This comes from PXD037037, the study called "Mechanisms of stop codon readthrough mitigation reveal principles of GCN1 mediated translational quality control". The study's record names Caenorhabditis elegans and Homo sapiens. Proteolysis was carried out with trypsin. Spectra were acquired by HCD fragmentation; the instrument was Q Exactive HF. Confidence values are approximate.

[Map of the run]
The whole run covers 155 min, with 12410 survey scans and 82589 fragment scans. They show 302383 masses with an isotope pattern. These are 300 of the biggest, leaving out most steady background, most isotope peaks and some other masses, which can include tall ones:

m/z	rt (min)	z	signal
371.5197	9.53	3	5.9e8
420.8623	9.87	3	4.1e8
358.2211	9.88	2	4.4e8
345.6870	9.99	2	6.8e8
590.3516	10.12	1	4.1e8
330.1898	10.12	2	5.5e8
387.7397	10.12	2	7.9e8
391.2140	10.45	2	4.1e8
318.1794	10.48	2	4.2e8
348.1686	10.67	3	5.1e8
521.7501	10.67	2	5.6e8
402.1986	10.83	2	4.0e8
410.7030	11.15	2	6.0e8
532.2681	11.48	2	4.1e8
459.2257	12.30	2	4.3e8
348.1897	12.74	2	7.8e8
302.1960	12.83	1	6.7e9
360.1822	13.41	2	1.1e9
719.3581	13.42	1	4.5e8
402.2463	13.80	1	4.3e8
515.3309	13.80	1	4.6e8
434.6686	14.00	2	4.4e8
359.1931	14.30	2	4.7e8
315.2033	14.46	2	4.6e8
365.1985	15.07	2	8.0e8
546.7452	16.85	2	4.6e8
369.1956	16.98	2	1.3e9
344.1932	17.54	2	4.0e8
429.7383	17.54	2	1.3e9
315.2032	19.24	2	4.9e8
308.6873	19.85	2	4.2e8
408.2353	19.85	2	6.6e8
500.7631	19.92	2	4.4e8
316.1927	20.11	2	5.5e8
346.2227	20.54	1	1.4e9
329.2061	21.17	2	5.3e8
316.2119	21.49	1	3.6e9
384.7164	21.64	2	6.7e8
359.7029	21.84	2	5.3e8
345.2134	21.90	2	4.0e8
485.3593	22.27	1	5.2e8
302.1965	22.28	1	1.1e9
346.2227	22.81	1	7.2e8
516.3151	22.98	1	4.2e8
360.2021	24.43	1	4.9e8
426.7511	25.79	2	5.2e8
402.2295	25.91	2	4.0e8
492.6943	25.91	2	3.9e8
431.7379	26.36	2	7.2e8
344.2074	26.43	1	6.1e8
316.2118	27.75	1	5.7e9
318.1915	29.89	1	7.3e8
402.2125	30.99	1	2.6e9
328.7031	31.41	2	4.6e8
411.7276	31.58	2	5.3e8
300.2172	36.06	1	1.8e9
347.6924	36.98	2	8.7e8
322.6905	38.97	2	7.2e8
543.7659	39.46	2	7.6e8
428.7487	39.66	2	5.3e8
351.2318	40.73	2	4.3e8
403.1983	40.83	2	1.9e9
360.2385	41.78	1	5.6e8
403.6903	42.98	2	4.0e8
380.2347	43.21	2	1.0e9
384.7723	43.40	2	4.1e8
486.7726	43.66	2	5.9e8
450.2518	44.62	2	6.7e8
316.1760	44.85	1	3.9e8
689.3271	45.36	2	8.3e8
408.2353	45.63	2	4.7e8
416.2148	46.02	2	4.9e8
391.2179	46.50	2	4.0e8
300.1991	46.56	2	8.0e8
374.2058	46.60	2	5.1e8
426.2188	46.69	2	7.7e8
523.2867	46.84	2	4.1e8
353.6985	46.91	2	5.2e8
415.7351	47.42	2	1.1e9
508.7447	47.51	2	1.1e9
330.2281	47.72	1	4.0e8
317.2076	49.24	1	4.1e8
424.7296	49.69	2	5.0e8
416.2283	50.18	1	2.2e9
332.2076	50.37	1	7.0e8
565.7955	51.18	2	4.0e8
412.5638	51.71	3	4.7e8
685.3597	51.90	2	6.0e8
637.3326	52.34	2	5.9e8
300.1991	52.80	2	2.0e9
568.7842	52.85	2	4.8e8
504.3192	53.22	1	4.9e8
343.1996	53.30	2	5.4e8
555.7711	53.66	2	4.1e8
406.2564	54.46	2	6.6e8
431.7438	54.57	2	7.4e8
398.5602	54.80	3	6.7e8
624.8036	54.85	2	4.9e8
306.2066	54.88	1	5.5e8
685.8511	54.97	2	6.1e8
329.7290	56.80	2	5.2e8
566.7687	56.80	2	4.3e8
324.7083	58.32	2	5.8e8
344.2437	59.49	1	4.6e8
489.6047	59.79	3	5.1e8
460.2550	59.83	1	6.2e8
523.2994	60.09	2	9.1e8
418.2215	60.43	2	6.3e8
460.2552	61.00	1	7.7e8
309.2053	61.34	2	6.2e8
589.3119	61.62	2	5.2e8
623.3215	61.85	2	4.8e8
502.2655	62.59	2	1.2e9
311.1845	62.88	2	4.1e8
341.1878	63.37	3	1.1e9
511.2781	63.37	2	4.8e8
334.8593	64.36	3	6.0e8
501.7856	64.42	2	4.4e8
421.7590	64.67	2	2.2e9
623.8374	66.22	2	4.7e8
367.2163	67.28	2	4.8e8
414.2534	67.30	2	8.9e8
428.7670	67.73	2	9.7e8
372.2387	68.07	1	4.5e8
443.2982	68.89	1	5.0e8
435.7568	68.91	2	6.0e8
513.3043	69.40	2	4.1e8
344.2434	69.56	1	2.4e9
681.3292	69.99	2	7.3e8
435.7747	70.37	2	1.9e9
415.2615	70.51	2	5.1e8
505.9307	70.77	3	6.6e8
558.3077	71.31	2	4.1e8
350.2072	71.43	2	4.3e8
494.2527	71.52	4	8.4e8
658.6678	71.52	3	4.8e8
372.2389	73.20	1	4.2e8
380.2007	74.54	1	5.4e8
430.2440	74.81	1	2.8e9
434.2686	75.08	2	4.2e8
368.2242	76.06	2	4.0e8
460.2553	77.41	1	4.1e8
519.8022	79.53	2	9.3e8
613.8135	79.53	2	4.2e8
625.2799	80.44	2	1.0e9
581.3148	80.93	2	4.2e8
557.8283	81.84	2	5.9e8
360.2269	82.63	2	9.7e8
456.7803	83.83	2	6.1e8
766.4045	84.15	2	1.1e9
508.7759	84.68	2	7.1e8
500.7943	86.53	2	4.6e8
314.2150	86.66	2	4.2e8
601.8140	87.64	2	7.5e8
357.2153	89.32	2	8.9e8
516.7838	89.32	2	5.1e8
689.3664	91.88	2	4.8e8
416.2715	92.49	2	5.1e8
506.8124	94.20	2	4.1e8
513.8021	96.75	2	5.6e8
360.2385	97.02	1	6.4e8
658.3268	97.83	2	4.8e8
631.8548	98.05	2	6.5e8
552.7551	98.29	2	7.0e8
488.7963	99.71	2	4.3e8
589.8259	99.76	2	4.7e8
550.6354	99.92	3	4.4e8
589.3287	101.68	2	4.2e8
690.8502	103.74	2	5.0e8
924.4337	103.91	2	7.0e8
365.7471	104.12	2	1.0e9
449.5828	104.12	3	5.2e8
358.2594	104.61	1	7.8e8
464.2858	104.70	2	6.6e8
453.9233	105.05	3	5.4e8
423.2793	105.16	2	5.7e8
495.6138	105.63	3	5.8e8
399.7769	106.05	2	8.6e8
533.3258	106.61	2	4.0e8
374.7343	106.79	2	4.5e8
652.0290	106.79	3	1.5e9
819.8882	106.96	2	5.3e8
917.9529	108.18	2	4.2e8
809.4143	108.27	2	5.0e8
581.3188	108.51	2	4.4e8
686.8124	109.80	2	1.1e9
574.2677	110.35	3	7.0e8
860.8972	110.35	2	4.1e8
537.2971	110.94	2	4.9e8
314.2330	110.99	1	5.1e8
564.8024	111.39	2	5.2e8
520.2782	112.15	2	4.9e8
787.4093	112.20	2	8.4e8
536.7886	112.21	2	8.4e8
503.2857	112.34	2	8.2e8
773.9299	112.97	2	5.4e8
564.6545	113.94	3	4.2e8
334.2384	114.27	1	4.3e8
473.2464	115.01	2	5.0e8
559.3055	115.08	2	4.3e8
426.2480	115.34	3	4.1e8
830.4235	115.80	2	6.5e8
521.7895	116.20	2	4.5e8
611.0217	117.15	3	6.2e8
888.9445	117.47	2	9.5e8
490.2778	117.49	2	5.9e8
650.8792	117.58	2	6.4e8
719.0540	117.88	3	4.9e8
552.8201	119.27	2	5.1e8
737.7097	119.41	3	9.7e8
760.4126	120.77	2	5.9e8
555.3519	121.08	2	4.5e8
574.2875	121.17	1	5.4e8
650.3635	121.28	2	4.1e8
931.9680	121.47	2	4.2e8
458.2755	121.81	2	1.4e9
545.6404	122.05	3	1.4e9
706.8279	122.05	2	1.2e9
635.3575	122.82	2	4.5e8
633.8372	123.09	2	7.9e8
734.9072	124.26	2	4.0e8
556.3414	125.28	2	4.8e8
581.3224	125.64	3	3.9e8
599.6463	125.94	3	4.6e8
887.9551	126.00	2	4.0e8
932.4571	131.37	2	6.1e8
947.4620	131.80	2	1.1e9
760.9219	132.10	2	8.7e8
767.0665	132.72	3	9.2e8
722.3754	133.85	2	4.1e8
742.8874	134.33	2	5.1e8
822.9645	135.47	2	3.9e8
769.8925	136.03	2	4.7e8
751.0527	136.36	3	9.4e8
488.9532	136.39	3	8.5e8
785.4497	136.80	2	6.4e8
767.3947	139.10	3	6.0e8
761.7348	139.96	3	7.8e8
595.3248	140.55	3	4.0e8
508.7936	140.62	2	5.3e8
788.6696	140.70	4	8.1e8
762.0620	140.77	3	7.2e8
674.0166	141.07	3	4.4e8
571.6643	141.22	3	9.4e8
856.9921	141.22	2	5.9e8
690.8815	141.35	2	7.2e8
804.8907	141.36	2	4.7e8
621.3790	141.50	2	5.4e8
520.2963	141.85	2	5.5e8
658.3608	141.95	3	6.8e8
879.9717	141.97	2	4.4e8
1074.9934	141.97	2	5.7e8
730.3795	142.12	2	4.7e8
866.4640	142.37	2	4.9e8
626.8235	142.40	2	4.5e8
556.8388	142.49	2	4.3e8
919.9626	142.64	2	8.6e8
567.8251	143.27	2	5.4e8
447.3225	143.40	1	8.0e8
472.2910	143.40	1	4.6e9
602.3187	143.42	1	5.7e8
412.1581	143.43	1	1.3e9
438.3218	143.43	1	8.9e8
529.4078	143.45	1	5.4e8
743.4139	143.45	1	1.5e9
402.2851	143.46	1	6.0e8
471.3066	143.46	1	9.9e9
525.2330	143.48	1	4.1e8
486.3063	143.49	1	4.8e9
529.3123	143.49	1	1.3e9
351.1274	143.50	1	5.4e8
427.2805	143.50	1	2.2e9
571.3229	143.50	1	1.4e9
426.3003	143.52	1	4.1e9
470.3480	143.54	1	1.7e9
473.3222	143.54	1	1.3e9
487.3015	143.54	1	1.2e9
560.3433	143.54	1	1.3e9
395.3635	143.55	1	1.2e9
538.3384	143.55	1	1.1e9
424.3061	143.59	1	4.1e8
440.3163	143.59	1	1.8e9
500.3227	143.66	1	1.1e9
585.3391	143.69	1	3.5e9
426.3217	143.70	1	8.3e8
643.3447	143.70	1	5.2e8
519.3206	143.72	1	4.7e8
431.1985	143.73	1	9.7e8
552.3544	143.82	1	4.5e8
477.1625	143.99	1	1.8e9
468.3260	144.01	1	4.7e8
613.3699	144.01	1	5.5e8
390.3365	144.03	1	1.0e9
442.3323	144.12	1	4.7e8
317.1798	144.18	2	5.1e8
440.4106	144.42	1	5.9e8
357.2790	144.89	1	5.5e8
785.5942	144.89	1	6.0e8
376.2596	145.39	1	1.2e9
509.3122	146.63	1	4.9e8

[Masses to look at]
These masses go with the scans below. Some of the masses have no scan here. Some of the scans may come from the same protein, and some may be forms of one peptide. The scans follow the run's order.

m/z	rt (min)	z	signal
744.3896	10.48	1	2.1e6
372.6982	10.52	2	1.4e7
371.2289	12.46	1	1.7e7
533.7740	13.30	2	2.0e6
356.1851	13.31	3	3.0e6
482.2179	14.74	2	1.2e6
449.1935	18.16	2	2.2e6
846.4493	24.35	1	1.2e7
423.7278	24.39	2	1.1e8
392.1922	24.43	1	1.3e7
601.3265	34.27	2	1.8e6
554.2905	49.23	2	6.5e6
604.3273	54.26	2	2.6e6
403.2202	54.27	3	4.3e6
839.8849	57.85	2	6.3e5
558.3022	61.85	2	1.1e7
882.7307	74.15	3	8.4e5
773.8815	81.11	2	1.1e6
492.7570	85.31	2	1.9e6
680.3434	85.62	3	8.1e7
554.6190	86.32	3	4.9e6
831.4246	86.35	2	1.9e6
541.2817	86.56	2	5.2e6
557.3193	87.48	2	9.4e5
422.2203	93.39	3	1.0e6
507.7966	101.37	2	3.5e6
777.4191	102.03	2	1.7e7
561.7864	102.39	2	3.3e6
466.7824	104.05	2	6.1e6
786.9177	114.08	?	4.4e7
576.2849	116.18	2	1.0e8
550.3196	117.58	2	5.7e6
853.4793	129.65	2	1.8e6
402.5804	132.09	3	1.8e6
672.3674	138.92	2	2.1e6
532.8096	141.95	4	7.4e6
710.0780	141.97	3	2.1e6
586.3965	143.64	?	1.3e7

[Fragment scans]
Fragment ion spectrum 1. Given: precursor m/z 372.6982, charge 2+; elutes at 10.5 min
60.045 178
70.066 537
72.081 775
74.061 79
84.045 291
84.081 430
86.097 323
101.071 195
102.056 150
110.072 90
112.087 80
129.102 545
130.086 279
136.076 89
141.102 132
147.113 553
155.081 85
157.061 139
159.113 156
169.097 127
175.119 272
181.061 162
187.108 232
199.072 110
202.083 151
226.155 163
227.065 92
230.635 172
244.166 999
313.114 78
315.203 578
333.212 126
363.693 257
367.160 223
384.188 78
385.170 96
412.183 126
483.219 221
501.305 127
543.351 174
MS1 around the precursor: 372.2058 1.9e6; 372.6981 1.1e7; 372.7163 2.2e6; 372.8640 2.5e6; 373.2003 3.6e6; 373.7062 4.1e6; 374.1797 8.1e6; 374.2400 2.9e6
Fragment ions: 60.045 (immonium S); 70.066 (immonium P); 72.081 (immonium V); 84.045 (immonium Q-NH3); 84.081 (immonium K-NH3); 101.071 (a1); 129.102 (y1-H2O); 130.086 (y1-NH3); 141.102 (int. AP-CO); 147.113 (y1); 159.113 (int. SV-CO); 169.097 (int. AP); 187.108 (int. SV); 226.155 (y2-H2O); 227.065 (b2-NH3); 244.166 (y2); 313.114 (b3-H2O); 315.203 (y3); 363.693 (p-H2O²⁺); 412.183 (b4-H2O); 483.219 (b5-H2O); 501.305 (y5)
Interpretation: QDSVAPK
Match confidence: 98%

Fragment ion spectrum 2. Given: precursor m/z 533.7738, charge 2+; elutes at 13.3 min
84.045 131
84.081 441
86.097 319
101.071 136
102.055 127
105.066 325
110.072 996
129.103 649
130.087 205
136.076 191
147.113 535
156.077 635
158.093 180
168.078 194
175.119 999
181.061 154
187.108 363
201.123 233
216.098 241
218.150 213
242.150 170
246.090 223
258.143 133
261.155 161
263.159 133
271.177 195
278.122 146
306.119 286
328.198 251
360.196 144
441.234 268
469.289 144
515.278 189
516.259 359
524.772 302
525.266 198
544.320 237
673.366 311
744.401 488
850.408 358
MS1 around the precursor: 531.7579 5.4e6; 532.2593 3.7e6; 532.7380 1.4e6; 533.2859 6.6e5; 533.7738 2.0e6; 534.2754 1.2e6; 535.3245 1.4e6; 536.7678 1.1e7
Fragment ions: 84.045 (immonium E-H2O); 86.097 (immonium L/I); 101.071 (a1); 102.055 (immonium E); 110.072 (immonium H); 158.093 (a2); 168.078 (b2-H2O); 175.119 (y1); 306.119 (b3-NH3); 360.196 (y3); 441.234 (y8²⁺); 524.772 (p-H2O²⁺); 525.266 (p-NH3²⁺); 544.320 (y5); 673.366 (y6); 744.401 (y7)
Interpretation: QGHAEAIANR
Match confidence: 99%

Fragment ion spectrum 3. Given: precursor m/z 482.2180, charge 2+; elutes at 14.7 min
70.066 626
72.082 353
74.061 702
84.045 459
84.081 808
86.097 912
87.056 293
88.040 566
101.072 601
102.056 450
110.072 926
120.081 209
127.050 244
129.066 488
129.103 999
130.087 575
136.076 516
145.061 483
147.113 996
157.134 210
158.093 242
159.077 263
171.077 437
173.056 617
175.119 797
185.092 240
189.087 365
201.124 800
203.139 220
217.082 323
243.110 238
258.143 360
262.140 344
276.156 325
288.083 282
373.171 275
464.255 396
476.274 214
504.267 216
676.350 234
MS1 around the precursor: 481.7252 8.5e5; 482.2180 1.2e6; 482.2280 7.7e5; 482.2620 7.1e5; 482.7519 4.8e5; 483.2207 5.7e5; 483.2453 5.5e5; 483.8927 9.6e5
Fragment ions: 72.082 (immonium V); 74.061 (immonium T); 84.045 (immonium E-H2O); 84.081 (immonium K-NH3); 88.040 (a1); 102.056 (immonium E); 129.103 (y1-H2O); 130.087 (y1-NH3); 145.061 (a2); 147.113 (y1); 173.056 (b2); 258.143 (y2-H2O); 276.156 (y2); 288.083 (b3); 476.274 (y4); 676.350 (y6)
Interpretation: DGDAETVEK
Match confidence: 99%

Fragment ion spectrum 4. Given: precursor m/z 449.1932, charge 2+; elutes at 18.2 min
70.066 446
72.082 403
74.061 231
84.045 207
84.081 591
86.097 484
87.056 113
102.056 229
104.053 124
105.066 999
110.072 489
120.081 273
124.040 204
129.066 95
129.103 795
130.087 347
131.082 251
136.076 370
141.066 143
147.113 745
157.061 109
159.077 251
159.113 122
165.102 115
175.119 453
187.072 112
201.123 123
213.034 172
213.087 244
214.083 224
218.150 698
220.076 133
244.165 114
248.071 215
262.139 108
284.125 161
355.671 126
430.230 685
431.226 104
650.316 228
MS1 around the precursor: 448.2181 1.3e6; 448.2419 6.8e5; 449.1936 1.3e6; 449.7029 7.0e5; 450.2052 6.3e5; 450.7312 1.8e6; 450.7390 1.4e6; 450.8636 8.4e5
Fragment ions: 70.066 (immonium P); 84.081 (immonium K-NH3); 129.103 (y1-H2O); 130.087 (y1-NH3); 136.076 (immonium Y); 147.113 (y1); 201.123 (y2-NH3); 218.150 (y2); 220.076 (a2); 248.071 (b2); 284.125 (int. PDA); 430.230 (y4); 650.316 (y6)
Interpretation: SC[Carbamidomethyl]GYPDAK
Match confidence: 98%

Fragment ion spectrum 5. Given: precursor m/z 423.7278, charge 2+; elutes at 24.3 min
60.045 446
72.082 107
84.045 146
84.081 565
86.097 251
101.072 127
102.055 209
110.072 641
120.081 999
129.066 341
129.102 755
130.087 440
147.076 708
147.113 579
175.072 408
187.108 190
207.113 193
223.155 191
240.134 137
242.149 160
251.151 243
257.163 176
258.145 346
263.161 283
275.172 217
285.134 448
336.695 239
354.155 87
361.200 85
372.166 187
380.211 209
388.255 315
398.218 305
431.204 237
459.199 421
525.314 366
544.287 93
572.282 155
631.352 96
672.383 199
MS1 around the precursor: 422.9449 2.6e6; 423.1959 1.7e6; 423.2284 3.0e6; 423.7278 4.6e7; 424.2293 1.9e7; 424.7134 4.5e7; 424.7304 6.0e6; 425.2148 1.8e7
Fragment ions: 60.045 (a1); 84.045 (immonium Q-NH3); 84.081 (immonium K-NH3); 86.097 (immonium L/I); 101.072 (immonium Q); 110.072 (immonium H); 120.081 (immonium F); 129.102 (y1-H2O); 130.087 (y1-NH3); 147.076 (a2); 147.113 (y1); 175.072 (b2); 223.155 (int. HI-CO); 242.149 (int. IQ); 251.151 (int. HI); 257.163 (y2-H2O); 258.145 (y2-NH3); 263.161 (y4²⁺); 275.172 (y2); 285.134 (int. FH); 336.695 (y5²⁺); 354.155 (int. SFH-H2O); 372.166 (int. SFH); 380.211 (y6²⁺); 388.255 (y3); 398.218 (int. FHI); 431.204 (a4); 459.199 (b4); 525.314 (y4); 544.287 (a5); 572.282 (b5); 672.383 (y5)
Interpretation: SSFHIQK
Match confidence: 99%

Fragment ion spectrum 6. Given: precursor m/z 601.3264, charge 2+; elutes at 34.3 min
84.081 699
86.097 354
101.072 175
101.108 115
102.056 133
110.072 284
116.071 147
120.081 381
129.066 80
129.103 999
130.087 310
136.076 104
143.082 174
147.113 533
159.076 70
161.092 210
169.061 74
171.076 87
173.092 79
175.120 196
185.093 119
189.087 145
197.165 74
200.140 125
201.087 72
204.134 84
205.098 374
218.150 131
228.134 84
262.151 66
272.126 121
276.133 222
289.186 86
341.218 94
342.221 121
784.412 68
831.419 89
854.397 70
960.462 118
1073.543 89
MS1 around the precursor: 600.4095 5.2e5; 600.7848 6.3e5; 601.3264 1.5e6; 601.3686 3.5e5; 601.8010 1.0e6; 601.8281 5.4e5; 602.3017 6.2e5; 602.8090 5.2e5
Fragment ions: 84.081 (immonium K-NH3); 86.097 (immonium L/I); 101.108 (a1); 102.056 (immonium E); 129.103 (y1-H2O); 130.087 (y1-NH3); 147.113 (y1); 200.140 (y2-H2O); 218.150 (y2); 272.126 (int. AEA); 289.186 (y3); 784.412 (b8); 831.419 (y9); 960.462 (y10); 1073.543 (y11)
Interpretation: KLEAEAAAEAAK
Match confidence: 99%

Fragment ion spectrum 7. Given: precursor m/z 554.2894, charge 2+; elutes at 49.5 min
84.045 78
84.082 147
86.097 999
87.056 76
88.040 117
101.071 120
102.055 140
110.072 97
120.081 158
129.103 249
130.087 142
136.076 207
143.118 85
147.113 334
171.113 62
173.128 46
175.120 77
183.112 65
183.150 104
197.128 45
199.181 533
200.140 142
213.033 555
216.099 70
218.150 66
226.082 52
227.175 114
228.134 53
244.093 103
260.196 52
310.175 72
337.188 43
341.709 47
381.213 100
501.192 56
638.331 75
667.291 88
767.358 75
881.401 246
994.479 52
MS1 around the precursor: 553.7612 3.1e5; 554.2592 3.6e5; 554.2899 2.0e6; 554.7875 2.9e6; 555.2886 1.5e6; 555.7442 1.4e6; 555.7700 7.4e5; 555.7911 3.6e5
Fragment ions: 84.045 (immonium E-H2O); 84.082 (immonium K-NH3); 86.097 (immonium L/I); 87.056 (immonium N); 101.071 (immonium Q); 102.055 (immonium E); 129.103 (y1-H2O); 130.087 (y1-NH3); 136.076 (immonium Y); 147.113 (y1); 199.181 (a2); 200.140 (y2-H2O); 216.099 (int. NE-CO); 218.150 (y2); 226.082 (int. NE-H2O); 227.175 (b2); 228.134 (int. LN); 244.093 (int. NE); 381.213 (y3); 501.192 (int. NEEQ); 767.358 (y6); 881.401 (y7); 994.479 (y8)
Interpretation: LLNEEQYAK
Match confidence: 99%

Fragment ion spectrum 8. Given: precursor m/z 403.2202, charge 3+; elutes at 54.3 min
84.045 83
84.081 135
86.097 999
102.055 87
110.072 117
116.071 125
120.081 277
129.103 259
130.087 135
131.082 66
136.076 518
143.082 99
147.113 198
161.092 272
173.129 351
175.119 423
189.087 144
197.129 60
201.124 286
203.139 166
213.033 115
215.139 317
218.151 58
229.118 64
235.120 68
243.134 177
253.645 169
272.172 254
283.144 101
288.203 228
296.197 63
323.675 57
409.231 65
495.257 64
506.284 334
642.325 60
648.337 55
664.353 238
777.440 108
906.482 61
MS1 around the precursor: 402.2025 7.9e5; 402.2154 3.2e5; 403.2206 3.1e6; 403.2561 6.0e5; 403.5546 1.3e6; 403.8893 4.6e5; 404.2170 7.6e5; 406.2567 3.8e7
Fragment ions: 84.045 (immonium E-H2O); 86.097 (immonium L/I); 102.055 (immonium E); 110.072 (immonium H); 161.092 (a2); 173.129 (int. SI-CO); 175.119 (y1); 189.087 (b2); 201.124 (int. SI); 215.139 (int. IE-CO); 235.120 (int. PH); 243.134 (int. IE); 253.645 (y4²⁺); 272.172 (y2); 323.675 (y6-H2O²⁺); 409.231 (y3); 506.284 (y4); 664.353 (y6); 777.440 (y7); 906.482 (y8)
Interpretation: TSIELGTPHPR
Match confidence: 99%

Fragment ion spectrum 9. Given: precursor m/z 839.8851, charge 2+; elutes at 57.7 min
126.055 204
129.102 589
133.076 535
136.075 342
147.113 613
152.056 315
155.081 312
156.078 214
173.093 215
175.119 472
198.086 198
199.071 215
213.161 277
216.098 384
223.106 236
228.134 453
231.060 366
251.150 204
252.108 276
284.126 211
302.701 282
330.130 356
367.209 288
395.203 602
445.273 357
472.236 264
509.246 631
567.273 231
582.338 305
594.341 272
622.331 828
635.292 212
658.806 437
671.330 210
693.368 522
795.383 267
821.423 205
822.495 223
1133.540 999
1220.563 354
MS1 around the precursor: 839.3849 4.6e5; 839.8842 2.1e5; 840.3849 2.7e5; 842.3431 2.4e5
Fragment ions: 129.102 (y1-H2O); 136.075 (immonium Y); 147.113 (y1); 198.086 (int. AGS-H2O); 216.098 (int. AGS); 231.060 (b2); 330.130 (b3); 472.236 (y4); 567.273 (y11²⁺); 635.292 (y5); 1133.540 (y11); 1220.563 (y12)
Interpretation: DDVQSPAGSSVYGMHK with an M+1 precursor
Match confidence: 90%

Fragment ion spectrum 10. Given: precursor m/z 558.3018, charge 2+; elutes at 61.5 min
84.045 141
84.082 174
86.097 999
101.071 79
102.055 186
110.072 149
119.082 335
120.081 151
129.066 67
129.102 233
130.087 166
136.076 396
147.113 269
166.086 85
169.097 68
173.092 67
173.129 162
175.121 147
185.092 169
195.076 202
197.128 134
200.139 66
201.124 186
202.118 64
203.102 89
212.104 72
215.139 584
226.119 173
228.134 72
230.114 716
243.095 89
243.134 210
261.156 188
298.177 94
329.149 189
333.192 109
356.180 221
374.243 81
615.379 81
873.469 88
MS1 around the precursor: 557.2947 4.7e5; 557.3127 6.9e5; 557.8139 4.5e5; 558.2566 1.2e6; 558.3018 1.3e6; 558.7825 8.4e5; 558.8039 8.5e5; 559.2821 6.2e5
Fragment ions: 84.045 (immonium E-H2O); 84.082 (immonium K-NH3); 86.097 (immonium L/I); 102.055 (immonium E); 129.102 (y1-H2O); 130.087 (y1-NH3); 147.113 (y1); 215.139 (a2); 243.134 (b2); 261.156 (y2); 374.243 (y3); 615.379 (y6); 873.469 (y8)
Interpretation: LEEEAGLINK
Match confidence: 99%

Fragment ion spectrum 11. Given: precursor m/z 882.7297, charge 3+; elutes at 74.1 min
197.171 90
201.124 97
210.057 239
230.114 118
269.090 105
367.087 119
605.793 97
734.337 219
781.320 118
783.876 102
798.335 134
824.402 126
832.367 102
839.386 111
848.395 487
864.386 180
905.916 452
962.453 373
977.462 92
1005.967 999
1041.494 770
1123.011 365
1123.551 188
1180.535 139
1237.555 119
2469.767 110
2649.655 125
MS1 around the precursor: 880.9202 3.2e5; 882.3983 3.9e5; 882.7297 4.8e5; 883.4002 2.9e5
Fragment ions: 201.124 (int. SL); 230.114 (int. ASA); 269.090 (b3-NH3); 605.793 (y13²⁺); 734.337 (y16²⁺); 783.876 (y17²⁺); 839.386 (y18-H2O²⁺); 848.395 (y18²⁺); 905.916 (y19²⁺); 962.453 (y20²⁺); 1005.967 (y21²⁺); 1041.494 (y22²⁺); 1123.011 (y23²⁺); 1180.535 (y24²⁺); 1237.555 (y25²⁺)
Interpretation: GNNDYASLDEVAGEGSSSSASASASRR with an M+1 precursor
Match confidence: 90%

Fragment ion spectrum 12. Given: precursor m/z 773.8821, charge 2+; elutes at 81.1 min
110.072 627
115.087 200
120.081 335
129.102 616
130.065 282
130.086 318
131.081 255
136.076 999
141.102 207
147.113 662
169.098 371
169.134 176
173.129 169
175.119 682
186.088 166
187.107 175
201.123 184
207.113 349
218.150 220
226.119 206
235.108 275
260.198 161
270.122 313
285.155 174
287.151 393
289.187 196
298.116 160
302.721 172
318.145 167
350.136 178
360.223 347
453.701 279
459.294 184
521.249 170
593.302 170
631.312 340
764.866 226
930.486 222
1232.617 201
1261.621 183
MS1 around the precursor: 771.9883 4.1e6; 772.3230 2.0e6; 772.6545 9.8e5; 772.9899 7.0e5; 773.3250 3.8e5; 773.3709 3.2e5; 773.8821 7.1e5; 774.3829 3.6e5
Fragment ions: 129.102 (y1-H2O); 130.086 (y1-NH3); 147.113 (y1); 201.123 (y2-NH3); 218.150 (y2); 287.151 (a2); 289.187 (y3); 298.116 (b2-NH3); 360.223 (y4); 459.294 (y5); 764.866 (p-H2O²⁺); 930.486 (y9); 1232.617 (y12)
Interpretation: QWSSQENDIVAAAK
Match confidence: 99%

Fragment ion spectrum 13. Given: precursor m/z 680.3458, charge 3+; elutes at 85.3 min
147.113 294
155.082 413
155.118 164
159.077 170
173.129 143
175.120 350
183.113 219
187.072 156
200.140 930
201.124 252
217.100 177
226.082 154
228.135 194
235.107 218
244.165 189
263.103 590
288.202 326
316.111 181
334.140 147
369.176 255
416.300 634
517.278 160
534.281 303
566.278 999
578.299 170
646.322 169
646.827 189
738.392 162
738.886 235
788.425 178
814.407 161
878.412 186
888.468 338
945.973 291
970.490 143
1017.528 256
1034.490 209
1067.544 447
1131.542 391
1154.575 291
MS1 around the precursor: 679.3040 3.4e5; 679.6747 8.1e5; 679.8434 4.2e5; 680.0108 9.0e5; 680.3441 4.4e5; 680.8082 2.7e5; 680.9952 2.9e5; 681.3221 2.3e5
Fragment ions: none
Interpretation: unassigned

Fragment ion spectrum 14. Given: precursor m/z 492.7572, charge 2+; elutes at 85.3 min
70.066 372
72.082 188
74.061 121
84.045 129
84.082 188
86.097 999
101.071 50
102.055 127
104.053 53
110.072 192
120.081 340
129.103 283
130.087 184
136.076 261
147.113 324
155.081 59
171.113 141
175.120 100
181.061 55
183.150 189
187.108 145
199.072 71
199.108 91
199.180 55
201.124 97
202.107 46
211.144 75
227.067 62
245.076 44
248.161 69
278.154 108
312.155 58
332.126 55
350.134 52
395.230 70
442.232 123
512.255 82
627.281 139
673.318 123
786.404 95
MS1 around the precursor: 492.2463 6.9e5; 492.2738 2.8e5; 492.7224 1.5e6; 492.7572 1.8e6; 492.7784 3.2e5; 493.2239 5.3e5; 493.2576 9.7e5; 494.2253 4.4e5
Fragment ions: 70.066 (immonium P); 74.061 (a1); 84.082 (immonium K-NH3); 86.097 (immonium L/I); 120.081 (immonium F); 129.103 (y1-H2O); 130.087 (y1-NH3); 136.076 (immonium Y); 147.113 (y1); 171.113 (a2); 183.150 (int. PL-CO); 199.108 (b2); 211.144 (int. PL); 248.161 (y2); 395.230 (y3); 442.232 (y7²⁺); 673.318 (y5); 786.404 (y6)
Interpretation: TPLYDFTK
Match confidence: 99%

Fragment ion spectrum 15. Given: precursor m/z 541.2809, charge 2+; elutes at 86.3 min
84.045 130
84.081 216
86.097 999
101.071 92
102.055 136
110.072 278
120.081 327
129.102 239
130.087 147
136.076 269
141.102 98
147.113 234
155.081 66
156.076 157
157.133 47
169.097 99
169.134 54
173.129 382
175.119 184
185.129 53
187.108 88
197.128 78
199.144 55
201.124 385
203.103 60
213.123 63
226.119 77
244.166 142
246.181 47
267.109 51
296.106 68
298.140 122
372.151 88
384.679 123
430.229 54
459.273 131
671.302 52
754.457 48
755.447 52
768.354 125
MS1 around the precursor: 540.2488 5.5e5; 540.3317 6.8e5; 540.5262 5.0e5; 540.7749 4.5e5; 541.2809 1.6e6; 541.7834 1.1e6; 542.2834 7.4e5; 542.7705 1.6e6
Fragment ions: 84.045 (immonium E-H2O); 86.097 (immonium L/I); 102.055 (immonium E); 110.072 (immonium H); 141.102 (int. PA-CO); 156.076 (y1); 169.097 (int. PA); 173.129 (a2); 187.108 (int. VS); 201.124 (b2); 267.109 (y2-H2O); 298.140 (int. PAE); 372.151 (y3); 384.679 (y7²⁺); 671.302 (y6); 768.354 (y7)
Interpretation: SLIPAEVSEH
Match confidence: 99%

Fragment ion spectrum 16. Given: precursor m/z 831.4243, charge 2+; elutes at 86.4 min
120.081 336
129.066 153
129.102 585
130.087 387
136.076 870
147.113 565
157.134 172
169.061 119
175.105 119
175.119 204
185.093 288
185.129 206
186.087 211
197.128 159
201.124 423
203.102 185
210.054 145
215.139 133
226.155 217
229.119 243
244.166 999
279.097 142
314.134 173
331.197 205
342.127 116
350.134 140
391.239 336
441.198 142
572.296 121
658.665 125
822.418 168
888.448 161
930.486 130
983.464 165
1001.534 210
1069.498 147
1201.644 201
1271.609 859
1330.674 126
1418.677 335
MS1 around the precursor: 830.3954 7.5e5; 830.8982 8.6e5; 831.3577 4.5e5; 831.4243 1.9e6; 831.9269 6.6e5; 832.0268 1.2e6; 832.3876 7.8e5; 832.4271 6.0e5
Fragment ions: 120.081 (immonium F); 129.102 (y1-H2O); 130.087 (y1-NH3); 147.113 (y1); 175.105 (a2); 185.093 (b2-H2O); 201.124 (int. TV); 203.102 (b2); 226.155 (y2-H2O); 244.166 (y2); 314.134 (b3-H2O); 342.127 (int. PED); 391.239 (y3); 822.418 (p-H2O²⁺); 888.448 (y7); 930.486 (b8); 1001.534 (y8); 1201.644 (y10); 1271.609 (b11); 1330.674 (y11); 1418.677 (b12)
Interpretation: TTEETVIRPEDFPK
Match confidence: 99%

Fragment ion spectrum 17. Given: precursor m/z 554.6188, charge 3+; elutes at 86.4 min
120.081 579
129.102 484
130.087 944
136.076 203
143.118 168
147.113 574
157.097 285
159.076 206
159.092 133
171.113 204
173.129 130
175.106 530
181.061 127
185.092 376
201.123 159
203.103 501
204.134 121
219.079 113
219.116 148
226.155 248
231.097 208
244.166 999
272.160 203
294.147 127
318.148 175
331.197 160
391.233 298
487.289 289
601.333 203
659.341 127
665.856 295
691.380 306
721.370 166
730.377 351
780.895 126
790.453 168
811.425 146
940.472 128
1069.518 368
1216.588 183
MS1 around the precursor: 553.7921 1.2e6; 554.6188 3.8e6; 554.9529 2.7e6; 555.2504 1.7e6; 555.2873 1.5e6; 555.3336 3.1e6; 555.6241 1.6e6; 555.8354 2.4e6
Same neutral mass as scan 16, at another charge and at about the same time. The peaks in common include scan 16's b2, y1, y2 and y3.
Fragment ions: 120.081 (immonium F); 129.102 (y1-H2O); 130.087 (y1-NH3); 147.113 (y1); 173.129 (int. TV-CO); 175.106 (a2); 185.092 (b2-H2O); 201.123 (int. TV); 203.103 (b2); 226.155 (y2-H2O); 231.097 (int. TE); 244.166 (y2); 391.233 (y3); 601.333 (y10²⁺); 665.856 (y11²⁺); 721.370 (y12-H2O²⁺); 730.377 (y12²⁺); 780.895 (y13²⁺)
Interpretation: TTEETVIRPEDFPK
Match confidence: 99%

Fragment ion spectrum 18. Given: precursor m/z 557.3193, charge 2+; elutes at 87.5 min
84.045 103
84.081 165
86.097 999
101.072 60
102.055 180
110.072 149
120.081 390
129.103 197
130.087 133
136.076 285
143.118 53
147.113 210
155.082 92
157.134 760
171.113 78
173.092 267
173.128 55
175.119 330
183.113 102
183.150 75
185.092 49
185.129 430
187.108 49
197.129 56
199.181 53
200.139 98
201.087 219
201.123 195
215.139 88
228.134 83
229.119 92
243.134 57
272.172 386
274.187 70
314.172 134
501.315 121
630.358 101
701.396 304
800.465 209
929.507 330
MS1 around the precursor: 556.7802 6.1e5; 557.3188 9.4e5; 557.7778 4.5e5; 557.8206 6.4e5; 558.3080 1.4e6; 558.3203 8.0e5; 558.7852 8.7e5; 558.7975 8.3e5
Fragment ions: 84.045 (immonium E-H2O); 86.097 (immonium L/I); 102.055 (immonium E); 143.118 (int. VA-CO); 157.134 (a2); 171.113 (int. VA); 173.092 (int. AE-CO); 175.119 (y1); 185.129 (b2); 200.139 (int. NI-CO); 201.087 (int. AE); 201.123 (int. EV-CO); 215.139 (int. IE-CO); 228.134 (int. NI); 229.119 (int. EV); 243.134 (int. IE); 274.187 (y2); 314.172 (b3); 501.315 (y4); 630.358 (y5); 701.396 (y6); 800.465 (y7); 929.507 (y8)
Interpretation: AIEVAENIVR
Match confidence: 99%

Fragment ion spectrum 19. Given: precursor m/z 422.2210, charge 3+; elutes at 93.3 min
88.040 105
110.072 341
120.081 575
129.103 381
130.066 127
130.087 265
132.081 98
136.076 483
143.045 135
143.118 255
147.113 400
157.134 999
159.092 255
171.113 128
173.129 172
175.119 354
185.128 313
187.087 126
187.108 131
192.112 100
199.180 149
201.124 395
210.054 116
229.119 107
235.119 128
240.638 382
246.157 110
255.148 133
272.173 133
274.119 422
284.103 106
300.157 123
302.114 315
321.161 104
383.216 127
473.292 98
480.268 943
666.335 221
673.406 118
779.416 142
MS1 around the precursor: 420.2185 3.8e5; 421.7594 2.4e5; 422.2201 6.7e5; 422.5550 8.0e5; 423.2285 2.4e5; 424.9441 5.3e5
Fragment ions: 88.040 (immonium D); 110.072 (immonium H); 157.134 (a2); 159.092 (immonium W); 175.119 (y1); 185.128 (b2); 192.112 (y3²⁺); 201.124 (int. LD-CO); 229.119 (int. LD); 235.119 (int. PH); 240.638 (y4²⁺); 246.157 (y2); 274.119 (int. DW-CO); 300.157 (b3); 302.114 (int. DW); 383.216 (y3); 480.268 (y4); 666.335 (y6); 779.416 (y7)
Interpretation: ALDWLADPHAR
Match confidence: 99%

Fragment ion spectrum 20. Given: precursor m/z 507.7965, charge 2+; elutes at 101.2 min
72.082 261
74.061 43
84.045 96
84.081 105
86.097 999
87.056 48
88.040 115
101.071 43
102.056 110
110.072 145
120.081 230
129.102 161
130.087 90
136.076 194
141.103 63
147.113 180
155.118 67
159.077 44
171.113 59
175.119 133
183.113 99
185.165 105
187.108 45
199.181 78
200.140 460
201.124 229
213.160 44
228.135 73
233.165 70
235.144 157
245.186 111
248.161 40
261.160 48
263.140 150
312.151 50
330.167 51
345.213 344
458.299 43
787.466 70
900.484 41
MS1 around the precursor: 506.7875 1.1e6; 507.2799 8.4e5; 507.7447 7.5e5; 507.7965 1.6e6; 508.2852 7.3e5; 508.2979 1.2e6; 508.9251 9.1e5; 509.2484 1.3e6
Fragment ions: 74.061 (immonium T); 84.045 (immonium E-H2O); 84.081 (immonium K-NH3); 86.097 (immonium L/I); 87.056 (a1); 102.056 (immonium E); 129.102 (y1-H2O); 130.087 (y1-NH3); 147.113 (y1); 183.113 (int. SL-H2O); 200.140 (a2); 201.124 (int. SL); 228.135 (b2); 248.161 (y2); 330.167 (int. IES); 345.213 (y3); 458.299 (y4)
Interpretation: NIESLLPTK
Match confidence: 99%

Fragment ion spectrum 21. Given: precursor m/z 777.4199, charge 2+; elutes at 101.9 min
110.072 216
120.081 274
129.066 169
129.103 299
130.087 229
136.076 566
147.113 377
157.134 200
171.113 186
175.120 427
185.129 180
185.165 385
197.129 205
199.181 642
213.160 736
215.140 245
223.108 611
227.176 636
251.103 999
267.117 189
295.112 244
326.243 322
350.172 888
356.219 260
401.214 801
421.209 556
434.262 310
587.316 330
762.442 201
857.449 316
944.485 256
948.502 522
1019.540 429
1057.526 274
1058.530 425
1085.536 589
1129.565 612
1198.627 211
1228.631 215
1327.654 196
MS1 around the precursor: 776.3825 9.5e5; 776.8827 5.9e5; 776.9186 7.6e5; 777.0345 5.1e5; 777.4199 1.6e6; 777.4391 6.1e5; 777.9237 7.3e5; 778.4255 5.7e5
Fragment ions: 175.120 (y1); 199.181 (a2); 227.176 (b2); 356.219 (b3); 401.214 (y3); 587.316 (y5); 1085.536 (y10); 1198.627 (y11); 1327.654 (y12)
Interpretation: LLEIGNNNVSVPER
Match confidence: 90%
Probable co-eluting peptide: SYVAIAGEGSAITSVK, 2+, precursor 776.92. Ions: 147.113 (y1); 251.103 (b2); 350.172 (b3); 421.209 (b4); 434.262 (y4); 762.442 (y8); 948.502 (y10); 1019.540 (y11)

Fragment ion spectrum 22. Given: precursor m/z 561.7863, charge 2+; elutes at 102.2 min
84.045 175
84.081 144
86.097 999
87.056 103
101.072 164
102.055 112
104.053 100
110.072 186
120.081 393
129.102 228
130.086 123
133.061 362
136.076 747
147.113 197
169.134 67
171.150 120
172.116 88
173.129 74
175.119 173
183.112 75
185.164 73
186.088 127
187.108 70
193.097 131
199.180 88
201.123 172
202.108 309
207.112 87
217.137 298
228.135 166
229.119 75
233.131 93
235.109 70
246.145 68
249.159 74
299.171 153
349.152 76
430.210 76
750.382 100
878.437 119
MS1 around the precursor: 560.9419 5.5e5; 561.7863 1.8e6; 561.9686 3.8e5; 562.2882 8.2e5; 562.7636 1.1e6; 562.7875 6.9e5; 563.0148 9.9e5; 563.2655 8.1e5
Fragment ions: 84.045 (immonium Q-NH3); 86.097 (immonium L/I); 87.056 (immonium N); 101.072 (immonium Q); 104.053 (immonium M); 133.061 (y1); 136.076 (immonium Y); 228.135 (b2); 229.119 (y2-NH3); 246.145 (y2); 299.171 (b3); 349.152 (int. GQY); 430.210 (b4)
Interpretation: VQAMVGQYLN
Match confidence: 98%

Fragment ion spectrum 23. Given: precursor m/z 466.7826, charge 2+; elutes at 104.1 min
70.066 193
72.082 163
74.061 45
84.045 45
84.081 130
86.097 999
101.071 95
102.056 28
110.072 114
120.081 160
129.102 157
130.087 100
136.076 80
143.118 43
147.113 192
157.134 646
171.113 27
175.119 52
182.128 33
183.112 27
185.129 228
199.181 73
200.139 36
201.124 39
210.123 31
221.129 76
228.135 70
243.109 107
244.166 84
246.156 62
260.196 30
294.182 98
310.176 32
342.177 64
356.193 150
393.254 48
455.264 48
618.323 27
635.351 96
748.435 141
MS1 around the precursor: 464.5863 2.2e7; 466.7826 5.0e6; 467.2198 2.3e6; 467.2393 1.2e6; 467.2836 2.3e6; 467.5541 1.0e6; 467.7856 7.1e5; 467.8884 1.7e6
Fragment ions: 72.082 (immonium V); 84.045 (immonium Q-NH3); 84.081 (immonium K-NH3); 86.097 (immonium L/I); 101.071 (immonium Q); 120.081 (immonium F); 129.102 (y1-H2O); 130.087 (y1-NH3); 147.113 (y1); 157.134 (a2); 185.129 (b2); 200.139 (int. LN-CO); 228.135 (int. LN); 243.109 (int. NQ); 294.182 (y2); 342.177 (int. NQV); 356.193 (int. LNQ); 393.254 (y3); 455.264 (int. LNQV); 618.323 (y5-NH3); 635.351 (y5); 748.435 (y6)
Interpretation: ALLNQVFK
Match confidence: 99%

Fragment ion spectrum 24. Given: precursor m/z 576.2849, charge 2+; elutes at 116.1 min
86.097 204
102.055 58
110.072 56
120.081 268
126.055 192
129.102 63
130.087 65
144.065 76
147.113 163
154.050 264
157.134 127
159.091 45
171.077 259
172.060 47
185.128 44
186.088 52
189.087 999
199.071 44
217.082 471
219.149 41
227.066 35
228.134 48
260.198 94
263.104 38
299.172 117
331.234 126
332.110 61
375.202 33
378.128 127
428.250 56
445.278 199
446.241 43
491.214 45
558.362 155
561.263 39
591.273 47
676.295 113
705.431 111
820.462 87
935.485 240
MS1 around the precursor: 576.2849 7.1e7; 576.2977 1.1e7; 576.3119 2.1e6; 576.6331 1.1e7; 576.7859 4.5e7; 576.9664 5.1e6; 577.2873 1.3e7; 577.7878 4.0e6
Fragment ions: 86.097 (immonium L/I); 102.055 (immonium E); 120.081 (immonium F); 129.102 (y1-H2O); 130.087 (y1-NH3); 147.113 (y1); 157.134 (int. AL-CO); 185.128 (int. AL); 186.088 (int. NA); 189.087 (a2); 199.071 (b2-H2O); 217.082 (b2); 228.134 (int. LN); 260.198 (y2); 263.104 (int. DF); 299.172 (int. LNA); 331.234 (y3); 332.110 (b3); 375.202 (int. FLN); 378.128 (int. DDF); 428.250 (y4-NH3); 445.278 (y4); 446.241 (int. FLNA); 491.214 (int. DDFL); 558.362 (y5); 705.431 (y6); 820.462 (y7); 935.485 (y8)
Interpretation: SEDDFLNALK
Match confidence: 99%

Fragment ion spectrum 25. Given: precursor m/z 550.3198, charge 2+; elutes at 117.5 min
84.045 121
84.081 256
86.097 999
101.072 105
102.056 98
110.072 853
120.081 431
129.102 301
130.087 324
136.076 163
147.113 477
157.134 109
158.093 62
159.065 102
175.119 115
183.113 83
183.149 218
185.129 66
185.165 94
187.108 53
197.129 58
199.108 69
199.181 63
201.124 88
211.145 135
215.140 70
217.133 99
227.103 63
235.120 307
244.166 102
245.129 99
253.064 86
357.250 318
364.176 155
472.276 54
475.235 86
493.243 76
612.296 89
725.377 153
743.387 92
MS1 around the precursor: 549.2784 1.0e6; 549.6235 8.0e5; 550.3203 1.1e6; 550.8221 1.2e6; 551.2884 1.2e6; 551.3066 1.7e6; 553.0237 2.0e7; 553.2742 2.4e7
Fragment ions: 84.081 (immonium K-NH3); 86.097 (immonium L/I); 110.072 (immonium H); 120.081 (immonium F); 129.102 (y1-H2O); 130.087 (y1-NH3); 147.113 (y1); 183.149 (int. IP-CO); 197.129 (int. TI-H2O); 211.145 (int. IP); 215.140 (int. TI); 217.133 (int. PF-CO); 235.120 (b2); 245.129 (int. PF); 357.250 (y3); 364.176 (b3-H2O); 493.243 (int. PFFT); 612.296 (b5-H2O); 725.377 (b6-H2O); 743.387 (b6)
Interpretation: HPFFTIPIK
Match confidence: 90%

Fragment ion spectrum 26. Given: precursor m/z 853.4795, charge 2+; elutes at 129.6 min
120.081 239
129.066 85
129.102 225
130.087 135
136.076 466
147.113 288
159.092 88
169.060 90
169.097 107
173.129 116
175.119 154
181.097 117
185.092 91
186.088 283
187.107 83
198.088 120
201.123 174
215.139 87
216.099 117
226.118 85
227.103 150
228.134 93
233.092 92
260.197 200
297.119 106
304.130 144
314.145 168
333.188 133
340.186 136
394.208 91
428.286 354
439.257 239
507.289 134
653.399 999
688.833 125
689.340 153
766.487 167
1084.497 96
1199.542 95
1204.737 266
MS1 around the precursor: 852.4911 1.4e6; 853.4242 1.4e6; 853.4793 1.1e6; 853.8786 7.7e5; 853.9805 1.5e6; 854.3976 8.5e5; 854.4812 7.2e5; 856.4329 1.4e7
Fragment ions: 129.066 (int. GA); 129.102 (y1-H2O); 130.087 (y1-NH3); 147.113 (y1); 169.060 (b2-NH3); 169.097 (int. AP); 186.088 (b2); 198.088 (int. QS-H2O); 216.099 (int. QS); 226.118 (int. PGA); 227.103 (int. PE); 260.197 (y2); 297.119 (b3-NH3); 314.145 (b3); 340.186 (int. PEL); 394.208 (int. PGAPA); 428.286 (y4); 439.257 (int. PELV); 507.289 (int. PGAPAI); 653.399 (y7); 766.487 (y8); 1204.737 (y12)
Interpretation: GQQSTPELVIPGAPAIK
Match confidence: 99%

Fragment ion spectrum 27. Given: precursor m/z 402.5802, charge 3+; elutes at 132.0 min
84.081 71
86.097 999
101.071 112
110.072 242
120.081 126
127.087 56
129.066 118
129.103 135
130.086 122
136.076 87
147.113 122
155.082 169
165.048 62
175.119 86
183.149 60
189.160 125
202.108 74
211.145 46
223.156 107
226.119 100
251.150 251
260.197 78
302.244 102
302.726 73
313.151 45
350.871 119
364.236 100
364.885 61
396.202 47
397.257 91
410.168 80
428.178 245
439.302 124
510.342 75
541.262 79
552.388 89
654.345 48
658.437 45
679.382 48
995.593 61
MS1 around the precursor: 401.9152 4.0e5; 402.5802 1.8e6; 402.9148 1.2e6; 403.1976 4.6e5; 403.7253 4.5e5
Fragment ions: none
Interpretation: no confident match

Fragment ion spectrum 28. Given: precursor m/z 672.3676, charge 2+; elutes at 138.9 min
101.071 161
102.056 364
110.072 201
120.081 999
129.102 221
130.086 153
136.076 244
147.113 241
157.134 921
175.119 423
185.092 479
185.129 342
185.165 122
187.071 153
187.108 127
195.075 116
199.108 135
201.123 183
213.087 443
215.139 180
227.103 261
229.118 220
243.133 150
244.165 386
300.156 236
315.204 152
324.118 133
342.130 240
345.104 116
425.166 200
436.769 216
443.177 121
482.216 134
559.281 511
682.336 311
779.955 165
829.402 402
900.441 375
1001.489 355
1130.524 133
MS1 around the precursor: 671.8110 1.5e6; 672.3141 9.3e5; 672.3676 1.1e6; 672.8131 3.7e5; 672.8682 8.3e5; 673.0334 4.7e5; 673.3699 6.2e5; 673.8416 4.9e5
Fragment ions: 129.102 (y1-H2O); 130.086 (y1-NH3); 147.113 (y1); 157.134 (a2); 185.129 (b2); 244.165 (y2); 300.156 (b3); 315.204 (y3)
Interpretation: AIDSVDLAMLAPK
Match confidence: 90%

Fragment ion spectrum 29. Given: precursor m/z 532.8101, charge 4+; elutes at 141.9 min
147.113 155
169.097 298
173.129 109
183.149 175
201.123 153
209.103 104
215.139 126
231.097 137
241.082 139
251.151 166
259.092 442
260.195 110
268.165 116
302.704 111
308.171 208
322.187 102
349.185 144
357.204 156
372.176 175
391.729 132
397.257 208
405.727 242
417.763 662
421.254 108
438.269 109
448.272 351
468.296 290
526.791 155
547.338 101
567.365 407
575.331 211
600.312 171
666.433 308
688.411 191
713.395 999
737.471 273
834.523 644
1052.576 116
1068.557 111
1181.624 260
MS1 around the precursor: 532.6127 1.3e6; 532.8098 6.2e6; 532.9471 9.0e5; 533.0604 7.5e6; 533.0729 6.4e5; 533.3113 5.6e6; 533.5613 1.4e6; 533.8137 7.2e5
Fragment ions: 147.113 (y1); 169.097 (int. PA); 173.129 (a2); 201.123 (b2); 209.103 (int. AH); 231.097 (int. EE-CO); 241.082 (int. EE-H2O); 251.151 (int. HL); 259.092 (int. EE); 260.195 (y2); 268.165 (int. PAV); 308.171 (int. VAH); 322.187 (int. AHL); 357.204 (b6²⁺); 372.176 (int. LEE); 397.257 (y3); 405.727 (b7²⁺); 417.763 (y8²⁺); 421.254 (int. VAHL); 438.269 (int. PAVVA); 468.296 (y4); 526.791 (b9²⁺); 567.365 (y5); 575.331 (int. PAVVAH); 666.433 (y6); 713.395 (b6); 737.471 (y7); 834.523 (y8); 1052.576 (b9); 1181.624 (b10)
Interpretation: LSLRENPLEEIPAVVAHLK
Match confidence: 99%

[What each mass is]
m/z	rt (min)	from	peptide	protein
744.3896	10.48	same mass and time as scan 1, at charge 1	QDSVAPK	lron-7
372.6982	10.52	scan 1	QDSVAPK	lron-7
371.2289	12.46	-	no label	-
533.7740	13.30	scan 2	QGHAEAIANR	deb-1
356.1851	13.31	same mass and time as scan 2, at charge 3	QGHAEAIANR	deb-1
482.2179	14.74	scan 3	DGDAETVEK	pycr-1
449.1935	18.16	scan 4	SC[Carbamidomethyl]GYPDAK	rpl-37.1
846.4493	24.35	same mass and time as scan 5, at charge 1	SSFHIQK	rpl-37.1
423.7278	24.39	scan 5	SSFHIQK	rpl-37.1
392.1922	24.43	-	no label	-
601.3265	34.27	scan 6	KLEAEAAAEAAK	prpf-4
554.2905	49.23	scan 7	LLNEEQYAK	gcsh-2
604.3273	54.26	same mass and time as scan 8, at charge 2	TSIELGTPHPR	deb-1
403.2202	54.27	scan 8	TSIELGTPHPR	deb-1
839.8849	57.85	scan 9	DDVQSPAGSSVYGMHK with an M+1 precursor	pycr-1
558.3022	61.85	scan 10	LEEEAGLINK	gcsh-2
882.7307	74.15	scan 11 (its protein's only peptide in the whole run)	GNNDYASLDEVAGEGSSSSASASASRR with an M+1 precursor	ced-1 (rests on one peptide)
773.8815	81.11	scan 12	QWSSQENDIVAAAK	deb-1
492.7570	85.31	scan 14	TPLYDFTK	wdr-48
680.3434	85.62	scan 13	no label	-
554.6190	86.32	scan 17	TTEETVIRPEDFPK	ced-4
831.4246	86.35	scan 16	TTEETVIRPEDFPK	ced-4
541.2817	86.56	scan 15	SLIPAEVSEH	far-1
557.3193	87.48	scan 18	AIEVAENIVR	ran-2
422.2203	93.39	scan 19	ALDWLADPHAR	deb-1
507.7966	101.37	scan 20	NIESLLPTK	pycr-1
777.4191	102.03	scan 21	LLEIGNNNVSVPER	ced-4
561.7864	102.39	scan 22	VQAMVGQYLN	far-1
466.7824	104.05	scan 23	ALLNQVFK	plrg-1
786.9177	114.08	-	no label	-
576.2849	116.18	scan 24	SEDDFLNALK	far-1
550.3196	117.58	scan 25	HPFFTIPIK	prpf-4
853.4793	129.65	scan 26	GQQSTPELVIPGAPAIK	wdr-48
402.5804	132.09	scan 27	no label	-
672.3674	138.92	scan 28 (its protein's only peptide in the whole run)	AIDSVDLAMLAPK	ccdc-12 (rests on one peptide)
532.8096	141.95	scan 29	LSLRENPLEEIPAVVAHLK	lron-7
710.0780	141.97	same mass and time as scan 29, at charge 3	LSLRENPLEEIPAVVAHLK	lron-7
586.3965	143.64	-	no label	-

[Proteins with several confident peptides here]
- Scans 1 and 29: 2 peptides of LRRCT domain-containing protein (lron-7, A0A4V0IJI7). These scans cover residues 377-395 and 530-536 of its 633 residues.
- Scans 2, 8, 12 and 19: 4 peptides of Vinculin (deb-1, P19826). These scans cover residues 290-310, 360-370 and 925-938 of its 1090 residues.
- Scans 3, 9 and 20: 3 peptides of Pyrroline-5-carboxylate reductase (pycr-1, Q21544). These scans cover residues 103-111, 140-148 and 226-241 of its 293 residues.
- Scans 4 and 5: 2 peptides of Ribosomal protein L37 (rpl-37.1, O62388). These scans cover residues 25-31 and 36-43 of its 92 residues.
- Scans 6 and 25: 2 peptides of Serine/threonine-protein kinase PRP4 homolog (prpf-4, Q19727). These scans cover residues 383-394 and 767-775 of its 775 residues.
- Scans 7 and 10: 2 peptides of Glycine cleavage system H protein (gcsh-2, Q20634). These scans cover residues 98-107 and 129-137 of its 146 residues.
- Scans 14 and 26: 2 peptides of WD repeat-containing protein 48 homolog (wdr-48, Q20059). These scans cover residues 289-296 and 379-395 of its 683 residues.
- Scans 15, 22 and 24: 3 peptides of Fatty-acid and retinol-binding protein 1 (far-1, P34382). These scans cover residues 36-45, 69-78 and 173-182 of its 182 residues.
- Scans 16, 17 and 21: 2 peptides of Cell death protein 4 (ced-4, P30429). These scans cover residues 484-497 and 518-531 of its 549 residues.